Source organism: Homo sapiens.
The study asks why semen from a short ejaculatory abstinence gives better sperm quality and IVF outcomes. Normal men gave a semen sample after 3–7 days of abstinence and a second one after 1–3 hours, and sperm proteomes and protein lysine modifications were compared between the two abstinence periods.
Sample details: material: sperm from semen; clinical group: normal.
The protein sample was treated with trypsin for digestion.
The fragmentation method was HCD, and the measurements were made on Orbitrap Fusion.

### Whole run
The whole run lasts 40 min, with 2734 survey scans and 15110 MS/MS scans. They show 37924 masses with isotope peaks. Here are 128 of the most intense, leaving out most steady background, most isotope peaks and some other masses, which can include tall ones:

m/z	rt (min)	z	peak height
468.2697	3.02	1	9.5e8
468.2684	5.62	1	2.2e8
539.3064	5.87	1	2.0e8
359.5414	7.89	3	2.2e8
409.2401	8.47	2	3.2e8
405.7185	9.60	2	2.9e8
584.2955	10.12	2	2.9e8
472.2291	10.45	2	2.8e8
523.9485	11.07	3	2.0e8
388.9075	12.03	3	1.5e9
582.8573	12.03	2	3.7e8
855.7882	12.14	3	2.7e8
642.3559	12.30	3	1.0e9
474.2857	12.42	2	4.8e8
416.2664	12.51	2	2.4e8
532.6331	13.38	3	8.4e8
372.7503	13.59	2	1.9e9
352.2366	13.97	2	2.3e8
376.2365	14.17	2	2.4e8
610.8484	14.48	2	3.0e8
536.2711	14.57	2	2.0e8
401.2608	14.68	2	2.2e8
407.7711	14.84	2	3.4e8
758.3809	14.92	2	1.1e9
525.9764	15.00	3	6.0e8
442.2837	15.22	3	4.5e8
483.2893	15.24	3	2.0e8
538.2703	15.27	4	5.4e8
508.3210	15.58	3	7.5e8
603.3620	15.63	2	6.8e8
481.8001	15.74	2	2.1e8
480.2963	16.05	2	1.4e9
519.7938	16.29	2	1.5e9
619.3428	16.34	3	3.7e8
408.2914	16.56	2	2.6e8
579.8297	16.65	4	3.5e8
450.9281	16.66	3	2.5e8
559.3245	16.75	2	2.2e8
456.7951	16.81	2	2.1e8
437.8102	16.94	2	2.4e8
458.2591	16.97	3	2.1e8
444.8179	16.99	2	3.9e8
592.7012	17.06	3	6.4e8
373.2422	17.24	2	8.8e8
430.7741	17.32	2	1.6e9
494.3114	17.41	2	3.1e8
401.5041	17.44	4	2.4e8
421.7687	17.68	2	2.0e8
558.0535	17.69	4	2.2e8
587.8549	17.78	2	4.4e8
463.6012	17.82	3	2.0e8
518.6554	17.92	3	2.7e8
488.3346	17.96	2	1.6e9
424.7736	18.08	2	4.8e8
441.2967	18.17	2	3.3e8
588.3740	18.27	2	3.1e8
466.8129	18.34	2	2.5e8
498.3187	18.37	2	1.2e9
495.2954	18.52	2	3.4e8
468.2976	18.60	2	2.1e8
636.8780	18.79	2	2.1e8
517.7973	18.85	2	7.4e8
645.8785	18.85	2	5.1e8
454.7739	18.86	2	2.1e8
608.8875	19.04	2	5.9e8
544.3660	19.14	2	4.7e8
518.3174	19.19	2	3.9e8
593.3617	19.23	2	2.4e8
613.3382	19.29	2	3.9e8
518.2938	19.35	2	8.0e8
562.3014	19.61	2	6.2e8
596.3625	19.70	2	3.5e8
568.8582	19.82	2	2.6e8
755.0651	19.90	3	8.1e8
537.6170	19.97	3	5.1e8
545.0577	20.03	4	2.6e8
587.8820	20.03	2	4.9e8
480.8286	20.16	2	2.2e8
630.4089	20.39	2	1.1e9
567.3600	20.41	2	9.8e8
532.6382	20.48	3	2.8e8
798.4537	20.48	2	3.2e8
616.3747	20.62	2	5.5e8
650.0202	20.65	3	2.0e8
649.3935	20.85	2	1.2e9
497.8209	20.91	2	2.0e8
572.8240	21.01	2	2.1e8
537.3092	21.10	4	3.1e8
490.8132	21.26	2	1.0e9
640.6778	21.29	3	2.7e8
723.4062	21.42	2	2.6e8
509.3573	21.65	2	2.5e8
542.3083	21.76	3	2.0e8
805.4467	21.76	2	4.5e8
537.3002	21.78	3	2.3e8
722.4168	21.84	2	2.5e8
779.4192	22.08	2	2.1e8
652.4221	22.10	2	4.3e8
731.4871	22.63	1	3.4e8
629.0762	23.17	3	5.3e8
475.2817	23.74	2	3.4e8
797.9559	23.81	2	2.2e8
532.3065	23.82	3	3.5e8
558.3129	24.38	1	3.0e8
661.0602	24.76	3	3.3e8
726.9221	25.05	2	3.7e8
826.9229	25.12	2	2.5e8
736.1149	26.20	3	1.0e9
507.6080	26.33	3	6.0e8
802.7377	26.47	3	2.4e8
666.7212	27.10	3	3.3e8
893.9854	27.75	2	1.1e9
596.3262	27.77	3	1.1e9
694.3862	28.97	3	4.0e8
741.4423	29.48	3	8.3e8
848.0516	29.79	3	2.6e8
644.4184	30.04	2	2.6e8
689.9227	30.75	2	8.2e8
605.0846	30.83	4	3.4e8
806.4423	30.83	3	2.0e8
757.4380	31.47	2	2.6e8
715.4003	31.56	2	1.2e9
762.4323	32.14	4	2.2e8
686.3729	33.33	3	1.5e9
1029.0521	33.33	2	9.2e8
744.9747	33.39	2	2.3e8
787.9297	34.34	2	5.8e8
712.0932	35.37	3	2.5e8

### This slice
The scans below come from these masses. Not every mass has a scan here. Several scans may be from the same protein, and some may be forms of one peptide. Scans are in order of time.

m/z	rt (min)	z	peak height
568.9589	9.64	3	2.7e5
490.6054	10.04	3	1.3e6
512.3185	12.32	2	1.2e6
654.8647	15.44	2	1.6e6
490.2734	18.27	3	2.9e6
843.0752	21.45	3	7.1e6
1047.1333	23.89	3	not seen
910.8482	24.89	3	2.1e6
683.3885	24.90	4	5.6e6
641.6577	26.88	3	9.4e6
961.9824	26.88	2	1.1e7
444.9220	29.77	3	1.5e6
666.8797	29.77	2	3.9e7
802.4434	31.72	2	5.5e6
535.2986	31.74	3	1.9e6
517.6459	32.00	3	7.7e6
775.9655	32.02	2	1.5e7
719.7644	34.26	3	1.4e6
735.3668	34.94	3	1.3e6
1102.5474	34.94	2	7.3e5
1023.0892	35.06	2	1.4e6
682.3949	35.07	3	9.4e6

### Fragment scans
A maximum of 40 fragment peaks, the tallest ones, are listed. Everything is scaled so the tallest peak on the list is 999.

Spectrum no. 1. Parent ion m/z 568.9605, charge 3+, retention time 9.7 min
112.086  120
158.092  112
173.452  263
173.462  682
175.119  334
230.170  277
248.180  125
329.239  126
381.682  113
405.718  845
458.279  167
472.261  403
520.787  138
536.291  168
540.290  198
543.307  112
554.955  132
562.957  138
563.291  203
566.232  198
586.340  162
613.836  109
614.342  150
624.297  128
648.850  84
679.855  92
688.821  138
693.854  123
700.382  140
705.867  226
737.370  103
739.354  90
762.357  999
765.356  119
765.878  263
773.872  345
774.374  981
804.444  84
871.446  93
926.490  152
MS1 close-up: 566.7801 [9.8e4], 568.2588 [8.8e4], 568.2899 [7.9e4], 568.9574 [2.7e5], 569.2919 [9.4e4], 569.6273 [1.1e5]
Annotated peaks:
* 112.086 = imm R-17
* 158.092 = y1-17
* 175.119 = y1
* 230.170 = cleaved tag
* 329.239 = b1
* 381.682 = y7(2+)
* 458.279 = b2
* 472.261 = b6(2+)
* 520.787 = b7(2+)
* 562.957 = p-18(3+)
* 563.291 = p-18(3+)+i
* 566.232 = y5
* 586.340 = b3
* 613.836 = b9(2+)
* 614.342 = b9(2+)+i
* 624.297 = y11(2+)
* 688.821 = y12(2+)
* 693.854 = b10(2+)
* 700.382 = b4
* 737.370 = b11(2+)
* 762.357 = y7
* 765.878 = b12(2+)
* 926.490 = b6-17
Suggested sequence: (tmt)-VEQNSRPVSC(cam)SGR
Conf.: 99%

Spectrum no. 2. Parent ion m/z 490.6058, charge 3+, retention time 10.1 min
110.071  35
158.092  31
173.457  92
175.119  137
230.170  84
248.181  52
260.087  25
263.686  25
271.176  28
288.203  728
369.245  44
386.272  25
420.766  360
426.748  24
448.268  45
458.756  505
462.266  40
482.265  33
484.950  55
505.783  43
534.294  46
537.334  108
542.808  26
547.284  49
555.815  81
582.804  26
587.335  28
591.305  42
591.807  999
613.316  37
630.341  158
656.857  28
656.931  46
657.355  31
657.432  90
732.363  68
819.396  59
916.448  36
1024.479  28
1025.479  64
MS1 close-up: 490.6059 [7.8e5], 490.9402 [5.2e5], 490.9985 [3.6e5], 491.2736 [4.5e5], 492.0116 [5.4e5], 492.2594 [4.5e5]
Annotated peaks:
* 158.092 = y1-17
* 175.119 = y1
* 230.170 = cleaved tag
* 260.087 = internal SGD
* 271.176 = y2-17
* 288.203 = y2
* 386.272 = b1
* 426.748 = b7(2+)
* 462.266 = b8(2+)
* 505.783 = b9(2+)
* 534.294 = b10(2+)
* 537.334 = b3-17
* 547.284 = y5
* 582.804 = b11-18(2+)
* 591.807 = b11(2+)
* 732.363 = y8
* 819.396 = y9
* 916.448 = y10
Suggested sequence: (tmt)-RPAPSGGASGDLR
Conf.: 99%

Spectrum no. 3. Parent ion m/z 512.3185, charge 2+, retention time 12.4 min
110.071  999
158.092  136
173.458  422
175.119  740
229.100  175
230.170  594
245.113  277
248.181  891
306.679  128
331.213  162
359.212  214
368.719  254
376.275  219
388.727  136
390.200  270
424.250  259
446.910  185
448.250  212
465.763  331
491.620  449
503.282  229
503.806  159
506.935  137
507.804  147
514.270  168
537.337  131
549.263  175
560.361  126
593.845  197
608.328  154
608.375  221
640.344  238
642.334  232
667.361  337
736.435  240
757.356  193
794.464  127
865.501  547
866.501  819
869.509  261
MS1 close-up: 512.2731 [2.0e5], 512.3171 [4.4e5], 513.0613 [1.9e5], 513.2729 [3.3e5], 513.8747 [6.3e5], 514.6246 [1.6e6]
Annotated peaks:
* 110.071 = imm H
* 158.092 = y1-17
* 175.119 = y1
* 230.170 = cleaved tag
* 368.719 = b5(2+)
* 424.250 = b2
* 503.806 = p-17(2+)
* 537.337 = b3
* 608.375 = b4
* 736.435 = b5
Suggested sequence: (tmt)-GHLAQLR
Conf.: 98%

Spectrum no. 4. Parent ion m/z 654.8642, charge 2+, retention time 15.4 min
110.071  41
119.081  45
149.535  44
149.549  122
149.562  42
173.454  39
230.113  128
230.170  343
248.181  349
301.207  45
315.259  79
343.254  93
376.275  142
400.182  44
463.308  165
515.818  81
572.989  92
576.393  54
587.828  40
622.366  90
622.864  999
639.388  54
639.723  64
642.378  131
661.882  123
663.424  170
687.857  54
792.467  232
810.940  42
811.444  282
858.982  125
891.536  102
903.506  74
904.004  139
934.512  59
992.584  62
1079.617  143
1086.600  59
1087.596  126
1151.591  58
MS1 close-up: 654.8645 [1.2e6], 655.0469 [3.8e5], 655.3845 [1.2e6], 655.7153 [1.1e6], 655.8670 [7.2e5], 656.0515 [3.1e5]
Annotated peaks:
* 230.113 = b2
* 230.170 = cleaved tag
* 376.275 = y1
* 400.182 = b4-18
* 463.308 = y2
* 576.393 = y3
* 663.424 = y4
* 792.467 = y5
* 891.536 = y6
* 992.584 = y7
* 1079.617 = y8
Suggested sequence: TQSTVESLSK(tmt)
Conf.: 99%

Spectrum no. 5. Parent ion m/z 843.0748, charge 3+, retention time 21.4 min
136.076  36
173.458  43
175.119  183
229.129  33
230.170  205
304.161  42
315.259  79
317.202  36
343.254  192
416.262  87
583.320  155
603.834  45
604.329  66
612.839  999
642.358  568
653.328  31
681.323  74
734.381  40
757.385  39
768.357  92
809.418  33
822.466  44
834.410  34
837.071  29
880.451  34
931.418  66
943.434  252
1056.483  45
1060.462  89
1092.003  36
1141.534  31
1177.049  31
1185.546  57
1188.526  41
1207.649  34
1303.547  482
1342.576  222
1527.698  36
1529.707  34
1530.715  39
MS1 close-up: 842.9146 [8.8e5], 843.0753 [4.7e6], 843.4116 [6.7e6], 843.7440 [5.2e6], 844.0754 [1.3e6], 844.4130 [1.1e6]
Annotated peaks:
* 136.076 = imm Y
* 175.119 = y1
* 229.129 = y2-17
* 230.170 = cleaved tag
* 317.202 = b1
* 416.262 = y4
* 583.320 = internal PTLRD
* 603.834 = y11-18(2+)
* 604.329 = y11-17(2+)
* 612.839 = y11(2+)
* 642.358 = y6
* 653.328 = a4
* 681.323 = b4
* 734.381 = y13(2+)
* 757.385 = y7
* 768.357 = b5
* 837.071 = p-18(3+)
* 931.418 = b6
* 943.434 = b14(2+)
* 1056.483 = b16(2+)
* 1060.462 = b7
* 1092.003 = b17(2+)
* 1141.534 = b18(2+)
* 1177.049 = b19(2+)
* 1188.526 = b8
* 1207.649 = y11-17
* 1303.547 = b9
Suggested sequence: (tmt)-SC(cam)GFSYEQDPTLRDPEAVAR
Conf.: 99%

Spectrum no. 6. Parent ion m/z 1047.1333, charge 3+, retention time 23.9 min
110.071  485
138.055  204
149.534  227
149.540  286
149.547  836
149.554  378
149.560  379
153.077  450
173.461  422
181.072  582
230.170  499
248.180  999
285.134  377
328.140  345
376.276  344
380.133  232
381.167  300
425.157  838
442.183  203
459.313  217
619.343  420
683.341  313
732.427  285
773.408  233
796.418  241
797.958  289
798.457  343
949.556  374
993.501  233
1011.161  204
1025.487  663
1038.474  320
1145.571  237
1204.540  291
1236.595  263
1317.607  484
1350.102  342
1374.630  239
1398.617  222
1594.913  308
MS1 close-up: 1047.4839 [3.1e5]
Annotated peaks: -
Suggested sequence: unidentified

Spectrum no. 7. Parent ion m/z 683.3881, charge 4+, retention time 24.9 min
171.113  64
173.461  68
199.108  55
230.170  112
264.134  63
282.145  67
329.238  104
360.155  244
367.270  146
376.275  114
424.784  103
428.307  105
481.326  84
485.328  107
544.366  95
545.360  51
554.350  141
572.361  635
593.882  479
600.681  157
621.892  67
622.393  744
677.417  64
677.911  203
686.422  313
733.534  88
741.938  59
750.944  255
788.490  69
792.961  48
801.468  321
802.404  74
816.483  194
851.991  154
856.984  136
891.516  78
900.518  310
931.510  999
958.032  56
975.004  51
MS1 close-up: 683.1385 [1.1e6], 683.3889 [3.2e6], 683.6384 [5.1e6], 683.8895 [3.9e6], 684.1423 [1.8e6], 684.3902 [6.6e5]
Annotated peaks:
* 171.113 = internal PT-28
* 199.108 = internal PT
* 230.170 = cleaved tag
* 329.238 = b1
* 360.155 = internal PFD
* 367.270 = y2(2+)
* 376.275 = y1
* 424.784 = y3(2+)
* 428.307 = b2
* 481.326 = y4(2+)
* 485.328 = b3
* 544.366 = a4
* 545.360 = y5(2+)
* 554.350 = b4-18
* 572.361 = b4
* 593.882 = y6(2+)
* 600.681 = y12(3+)
* 622.393 = y7(2+)
* 677.417 = y8-18(2+)
* 677.911 = y8-17(2+)
* 686.422 = y8(2+)
* 733.534 = y2
* 741.938 = y9-18(2+)
* 750.944 = y9(2+)
* 788.490 = a6
* 792.961 = y10-17(2+)
* 801.468 = y10(2+)
* 816.483 = b6
* 851.991 = y11(2+)
* 891.516 = y12-18(2+)
* 900.518 = y12(2+)
* 931.510 = b7
* 958.032 = y13(2+)
Suggested sequence: (tmt)-VVGSPFDPTTEQGPQIDK(tmt)K(tmt)
Conf.: 99%

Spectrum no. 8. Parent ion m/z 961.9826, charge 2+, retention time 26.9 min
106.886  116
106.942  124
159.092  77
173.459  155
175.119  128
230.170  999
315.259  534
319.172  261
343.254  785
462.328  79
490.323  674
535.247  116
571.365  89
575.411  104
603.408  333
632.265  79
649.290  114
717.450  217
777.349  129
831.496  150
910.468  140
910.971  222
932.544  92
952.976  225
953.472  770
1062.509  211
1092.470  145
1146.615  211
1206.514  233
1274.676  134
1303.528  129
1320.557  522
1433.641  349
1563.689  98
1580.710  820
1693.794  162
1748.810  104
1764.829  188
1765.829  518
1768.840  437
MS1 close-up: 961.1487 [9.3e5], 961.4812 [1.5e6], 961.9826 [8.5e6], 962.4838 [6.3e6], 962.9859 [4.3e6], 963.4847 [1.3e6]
Annotated peaks:
* 159.092 = imm W
* 175.119 = y1
* 230.170 = cleaved tag
* 315.259 = a1
* 319.172 = y3
* 343.254 = b1
* 462.328 = a2
* 490.323 = b2
* 535.247 = y5
* 575.411 = a3
* 603.408 = b3
* 632.265 = y6-17
* 649.290 = y6
* 717.450 = b4
* 777.349 = y7
* 831.496 = b5
* 952.976 = p-18(2+)
* 953.472 = p-17(2+)
* 1092.470 = y9
* 1146.615 = b7
* 1206.514 = y10
* 1274.676 = b8
* 1303.528 = y11-17
* 1320.557 = y11
* 1433.641 = y12
* 1563.689 = y13-17
* 1580.710 = y13
Suggested sequence: (tmt)-IFINNEWQNSESGR
Conf.: 99%

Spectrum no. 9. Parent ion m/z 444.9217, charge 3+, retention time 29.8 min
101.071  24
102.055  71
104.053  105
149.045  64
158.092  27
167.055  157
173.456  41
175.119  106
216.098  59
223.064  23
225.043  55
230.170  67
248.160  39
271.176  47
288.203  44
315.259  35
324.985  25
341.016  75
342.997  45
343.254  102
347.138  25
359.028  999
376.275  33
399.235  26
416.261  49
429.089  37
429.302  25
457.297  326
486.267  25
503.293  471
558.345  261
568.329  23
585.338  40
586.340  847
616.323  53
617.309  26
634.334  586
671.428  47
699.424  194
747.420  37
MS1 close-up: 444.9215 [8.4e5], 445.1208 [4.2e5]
Annotated peaks:
* 101.071 = imm Q
* 102.055 = imm E
* 104.053 = imm M
* 158.092 = y1-17
* 175.119 = y1
* 216.098 = internal SQ
* 230.170 = cleaved tag
* 271.176 = y2-17
* 288.203 = y2
* 315.259 = a1
* 343.254 = b1
* 347.138 = internal MSQ
* 399.235 = y3-17
* 416.261 = y3
* 429.302 = a2
* 457.297 = b2
* 486.267 = y4-17
* 503.293 = y4
* 558.345 = a3
* 568.329 = b3-18
* 586.340 = b3
* 616.323 = y5-18
* 617.309 = y5-17
* 634.334 = y5
* 671.428 = a4
* 699.424 = b4
* 747.420 = y6
Suggested sequence: (tmt)-LNELMSQIR
Conf.: 99%

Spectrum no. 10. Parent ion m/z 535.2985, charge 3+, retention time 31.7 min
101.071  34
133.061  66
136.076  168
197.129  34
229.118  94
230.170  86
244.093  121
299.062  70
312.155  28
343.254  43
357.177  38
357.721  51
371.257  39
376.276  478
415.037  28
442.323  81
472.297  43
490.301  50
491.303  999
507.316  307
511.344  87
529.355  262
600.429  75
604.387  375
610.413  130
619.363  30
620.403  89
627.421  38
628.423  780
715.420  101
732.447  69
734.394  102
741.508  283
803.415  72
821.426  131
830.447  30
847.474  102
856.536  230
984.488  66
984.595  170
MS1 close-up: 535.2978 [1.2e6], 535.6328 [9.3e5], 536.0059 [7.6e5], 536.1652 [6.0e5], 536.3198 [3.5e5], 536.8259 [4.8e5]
Annotated peaks:
* 136.076 = imm Y
* 230.170 = cleaved tag
* 376.276 = y1
* 472.297 = b2
* 507.316 = y2
* 619.363 = b3
* 620.403 = y3
* 734.394 = b4
* 803.415 = b5-18
* 821.426 = b5
* 984.488 = b6
Suggested sequence: (tmt)-EIFDSYIMK(tmt)
Conf.: 98%

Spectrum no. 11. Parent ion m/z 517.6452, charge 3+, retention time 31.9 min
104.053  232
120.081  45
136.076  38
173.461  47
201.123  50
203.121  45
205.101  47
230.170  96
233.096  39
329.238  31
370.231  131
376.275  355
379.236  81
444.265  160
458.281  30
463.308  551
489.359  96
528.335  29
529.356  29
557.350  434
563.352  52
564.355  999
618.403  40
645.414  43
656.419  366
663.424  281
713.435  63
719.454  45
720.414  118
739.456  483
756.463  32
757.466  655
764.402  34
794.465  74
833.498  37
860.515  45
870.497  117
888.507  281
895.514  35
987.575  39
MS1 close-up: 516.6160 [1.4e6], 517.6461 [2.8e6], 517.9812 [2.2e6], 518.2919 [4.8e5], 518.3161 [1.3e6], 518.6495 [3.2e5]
Annotated peaks:
* 104.053 = imm M
* 201.123 = internal VT
* 205.101 = internal TM-28
* 230.170 = cleaved tag
* 233.096 = internal TM
* 329.238 = b1
* 376.275 = y1
* 444.265 = b2
* 463.308 = y2
* 529.356 = a3
* 557.350 = b3
* 564.355 = y3
* 645.414 = y4-18
* 656.419 = b4
* 663.424 = y4
* 739.456 = b5-18
* 757.466 = b5
* 794.465 = y5
* 860.515 = a6
* 870.497 = b6-18
* 888.507 = b6
* 895.514 = y6
* 987.575 = b7
Suggested sequence: (tmt)-VDLVTMVTSK(tmt)
Conf.: 99%
Probably co-isolated: (tmt)-VEVYLTELK(tmt) (3+), giving b2 458.281, y2 489.359, y3 618.403, y4 719.454, b4 720.414, b5 833.498

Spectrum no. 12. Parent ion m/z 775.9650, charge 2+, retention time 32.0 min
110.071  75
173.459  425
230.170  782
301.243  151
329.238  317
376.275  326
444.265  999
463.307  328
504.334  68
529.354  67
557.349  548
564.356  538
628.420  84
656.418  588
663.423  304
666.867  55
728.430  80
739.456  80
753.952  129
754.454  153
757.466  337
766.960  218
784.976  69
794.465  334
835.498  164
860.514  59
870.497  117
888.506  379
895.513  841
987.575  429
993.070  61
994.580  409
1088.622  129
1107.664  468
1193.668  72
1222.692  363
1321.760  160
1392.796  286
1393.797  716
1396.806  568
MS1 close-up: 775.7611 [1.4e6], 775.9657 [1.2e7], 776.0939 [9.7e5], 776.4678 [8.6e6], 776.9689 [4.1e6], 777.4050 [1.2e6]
The same neutral mass as scan 11, at another charge and at about the same time. Shared peaks include scan 11's b6, b7, y1, y2, y3, y4, y5 and y6.
Annotated peaks:
* 230.170 = cleaved tag
* 301.243 = a1
* 329.238 = b1
* 376.275 = y1
* 444.265 = b2
* 463.307 = y2
* 529.354 = a3
* 557.349 = b3
* 564.356 = y3
* 628.420 = a4
* 656.418 = b4
* 663.423 = y4
* 739.456 = b5-18
* 757.466 = b5
* 766.960 = p-18(2+)
* 794.465 = y5
* 860.514 = a6
* 870.497 = b6-18
* 888.506 = b6
* 895.513 = y6
* 987.575 = b7
* 994.580 = y7
* 1088.622 = b8
* 1107.664 = y8
* 1222.692 = y9
Suggested sequence: (tmt)-VDLVTMVTSK(tmt)
Conf.: 99%

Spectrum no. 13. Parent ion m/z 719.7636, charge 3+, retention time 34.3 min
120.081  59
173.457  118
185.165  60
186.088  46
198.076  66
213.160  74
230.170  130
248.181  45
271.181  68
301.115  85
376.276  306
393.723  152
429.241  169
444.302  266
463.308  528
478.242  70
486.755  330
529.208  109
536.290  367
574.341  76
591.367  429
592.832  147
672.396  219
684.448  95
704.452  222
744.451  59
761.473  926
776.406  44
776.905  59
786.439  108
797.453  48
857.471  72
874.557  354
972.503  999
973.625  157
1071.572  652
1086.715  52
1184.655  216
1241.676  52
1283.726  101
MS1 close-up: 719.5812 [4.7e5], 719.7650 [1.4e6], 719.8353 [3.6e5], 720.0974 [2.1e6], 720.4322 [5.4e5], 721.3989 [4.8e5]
Annotated peaks:
* 185.165 = internal VI-28
* 186.088 = internal NA
* 213.160 = internal VI
* 230.170 = cleaved tag
* 301.115 = internal NAD
* 376.276 = y1
* 444.302 = b2
* 463.308 = y2
* 529.208 = internal PMNAD
* 574.341 = y3-17
* 591.367 = y3
* 672.396 = b4
* 704.452 = y4
* 744.451 = y5-17
* 761.473 = y5
* 786.439 = b5
* 857.471 = b6
* 874.557 = y6
* 972.503 = b7
* 973.625 = y7
* 1071.572 = b8
* 1086.715 = y8
* 1184.655 = b9
* 1283.726 = b10
Suggested sequence: (tmt)-ITPMNADVIVLGLQSK(tmt)
Conf.: 99%

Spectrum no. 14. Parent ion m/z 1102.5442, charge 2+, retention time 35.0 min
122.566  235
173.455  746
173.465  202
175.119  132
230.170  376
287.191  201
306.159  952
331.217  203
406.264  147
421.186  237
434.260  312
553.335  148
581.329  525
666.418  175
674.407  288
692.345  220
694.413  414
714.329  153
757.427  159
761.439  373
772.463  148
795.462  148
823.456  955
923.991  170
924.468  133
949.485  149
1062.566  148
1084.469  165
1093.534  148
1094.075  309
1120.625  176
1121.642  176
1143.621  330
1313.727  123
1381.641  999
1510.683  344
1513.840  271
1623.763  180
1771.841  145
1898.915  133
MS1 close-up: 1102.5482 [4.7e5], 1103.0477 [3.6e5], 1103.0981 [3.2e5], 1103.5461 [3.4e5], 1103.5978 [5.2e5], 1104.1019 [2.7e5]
Annotated peaks:
* 175.119 = y1
* 230.170 = cleaved tag
* 287.191 = b1
* 306.159 = y2
* 406.264 = a2
* 421.186 = y3
* 434.260 = b2
* 553.335 = a3
* 581.329 = b3
* 666.418 = a4
* 694.413 = b4
* 795.462 = a5
* 823.456 = b5
* 1084.469 = y9
* 1093.534 = p-18(2+)
* 1120.625 = b8
* 1381.641 = y12
* 1510.683 = y13
* 1623.763 = y14
Suggested sequence: (tmt)-GFFIEPTVFSNVTDDMR
Conf.: 99%

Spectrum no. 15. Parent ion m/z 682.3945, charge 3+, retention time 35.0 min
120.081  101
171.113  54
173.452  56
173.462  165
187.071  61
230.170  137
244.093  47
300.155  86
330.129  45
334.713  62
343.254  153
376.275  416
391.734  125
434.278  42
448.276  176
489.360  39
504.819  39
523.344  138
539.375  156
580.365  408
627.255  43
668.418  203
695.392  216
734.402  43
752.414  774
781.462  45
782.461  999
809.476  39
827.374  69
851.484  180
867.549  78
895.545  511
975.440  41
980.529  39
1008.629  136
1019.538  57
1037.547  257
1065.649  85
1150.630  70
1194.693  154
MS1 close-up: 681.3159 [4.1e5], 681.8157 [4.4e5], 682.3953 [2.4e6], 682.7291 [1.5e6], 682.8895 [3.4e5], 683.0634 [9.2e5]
Annotated peaks:
* 120.081 = imm F
* 171.113 = internal LG
* 187.071 = internal GE
* 230.170 = cleaved tag
* 244.093 = internal EN
* 300.155 = internal LGE
* 343.254 = b1
* 376.275 = y1
* 523.344 = y2
* 539.375 = b3
* 580.365 = y3
* 668.418 = b4
* 695.392 = y4
* 734.402 = y5-18
* 752.414 = y5
* 782.461 = b5
* 851.484 = y6
* 867.549 = a6
* 895.545 = b6
* 980.529 = y7
* 1008.629 = b7
* 1019.538 = y8-18
* 1037.547 = y8
* 1065.649 = b8
* 1150.630 = y9
* 1194.693 = b9
Suggested sequence: (tmt)-IPVENILGEVGDGFK(tmt)
Conf.: 99%

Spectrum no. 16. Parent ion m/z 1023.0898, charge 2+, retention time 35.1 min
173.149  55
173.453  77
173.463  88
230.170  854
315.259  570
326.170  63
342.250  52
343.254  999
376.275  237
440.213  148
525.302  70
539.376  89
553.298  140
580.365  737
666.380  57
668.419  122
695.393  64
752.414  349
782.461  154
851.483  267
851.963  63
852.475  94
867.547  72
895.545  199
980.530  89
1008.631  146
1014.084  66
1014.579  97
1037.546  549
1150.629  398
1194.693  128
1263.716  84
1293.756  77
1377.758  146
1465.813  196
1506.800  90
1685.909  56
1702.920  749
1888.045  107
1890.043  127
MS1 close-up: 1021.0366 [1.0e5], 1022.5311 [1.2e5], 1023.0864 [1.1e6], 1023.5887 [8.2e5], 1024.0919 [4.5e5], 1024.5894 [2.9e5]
The same neutral mass as scan 15, in a different charge state and at about the same time. Recurring here: scan 15's y1, y3, y4, y5, y6, y7, y8 and y9.
Annotated peaks:
* 230.170 = cleaved tag
* 315.259 = a1
* 326.170 = internal PVE
* 343.254 = b1
* 376.275 = y1
* 440.213 = internal PVEN
* 539.376 = b3
* 553.298 = internal PVENI
* 580.365 = y3
* 666.380 = internal PVENIL
* 668.419 = b4
* 695.393 = y4
* 752.414 = y5
* 782.461 = b5
* 851.483 = y6
* 851.963 = y14(2+)
* 867.547 = a6
* 895.545 = b6
* 980.530 = y7
* 1008.631 = b7
* 1014.084 = p-18(2+)
* 1014.579 = p-17(2+)
* 1037.546 = y8
* 1150.629 = y9
* 1194.693 = b9
* 1263.716 = y10
* 1293.756 = b10
* 1377.758 = y11
* 1465.813 = b12
* 1506.800 = y12
* 1685.909 = y14-17
* 1702.920 = y14
Suggested sequence: (tmt)-IPVENILGEVGDGFK(tmt)
Conf.: 99%

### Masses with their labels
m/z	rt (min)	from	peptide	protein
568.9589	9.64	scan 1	(tmt)-VEQNSRPVSC(cam)SGR	WASL
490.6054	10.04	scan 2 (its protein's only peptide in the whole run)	(tmt)-RPAPSGGASGDLR	ZFP36L2 (rests on one peptide)
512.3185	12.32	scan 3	(tmt)-GHLAQLR	AFAP1L2
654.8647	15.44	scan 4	TQSTVESLSK(tmt)	GK (or a close relative)
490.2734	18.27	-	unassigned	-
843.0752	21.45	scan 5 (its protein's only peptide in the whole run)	(tmt)-SC(cam)GFSYEQDPTLRDPEAVAR	PRSS50 (rests on one peptide)
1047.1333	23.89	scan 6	unassigned	-
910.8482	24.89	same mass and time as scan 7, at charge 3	(tmt)-VVGSPFDPTTEQGPQIDK(tmt)K(tmt)	ALDH1A2
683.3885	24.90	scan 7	(tmt)-VVGSPFDPTTEQGPQIDK(tmt)K(tmt)	ALDH1A2
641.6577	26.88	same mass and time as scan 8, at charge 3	(tmt)-IFINNEWQNSESGR	ALDH1A2
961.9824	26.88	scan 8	(tmt)-IFINNEWQNSESGR	ALDH1A2
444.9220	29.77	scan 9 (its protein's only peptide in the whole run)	(tmt)-LNELMSQIR	NUP54 (rests on one peptide)
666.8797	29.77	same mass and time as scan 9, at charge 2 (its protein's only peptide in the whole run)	(tmt)-LNELMSQIR	NUP54 (rests on one peptide)
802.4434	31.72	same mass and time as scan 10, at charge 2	(tmt)-EIFDSYIMK(tmt)	GRK2
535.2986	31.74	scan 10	(tmt)-EIFDSYIMK(tmt)	GRK2
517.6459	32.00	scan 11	(tmt)-VDLVTMVTSK(tmt)	NADSYN1
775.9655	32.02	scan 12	(tmt)-VDLVTMVTSK(tmt)	NADSYN1
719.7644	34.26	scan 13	(tmt)-ITPMNADVIVLGLQSK(tmt)	AFAP1L2
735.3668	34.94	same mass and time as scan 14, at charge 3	(tmt)-GFFIEPTVFSNVTDDMR	ALDH1A2
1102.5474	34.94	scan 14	(tmt)-GFFIEPTVFSNVTDDMR	ALDH1A2
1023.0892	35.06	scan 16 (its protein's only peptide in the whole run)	(tmt)-IPVENILGEVGDGFK(tmt)	ACAD9 (rests on one peptide)
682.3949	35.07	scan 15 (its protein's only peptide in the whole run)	(tmt)-IPVENILGEVGDGFK(tmt)	ACAD9 (rests on one peptide)

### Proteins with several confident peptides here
- Scans 3 and 13: 2 peptides of Actin filament-associated protein 1-like 2 (AFAP1L2, Q8N4X5). These scans cover residues 241-256 and 684-690 of its 818 residues.
- Scans 7, 8 and 14: 3 peptides of Retinal dehydrogenase 2 (ALDH1A2, O94788). These scans cover residues 40-53, 348-366 and 396-412 of its 518 residues.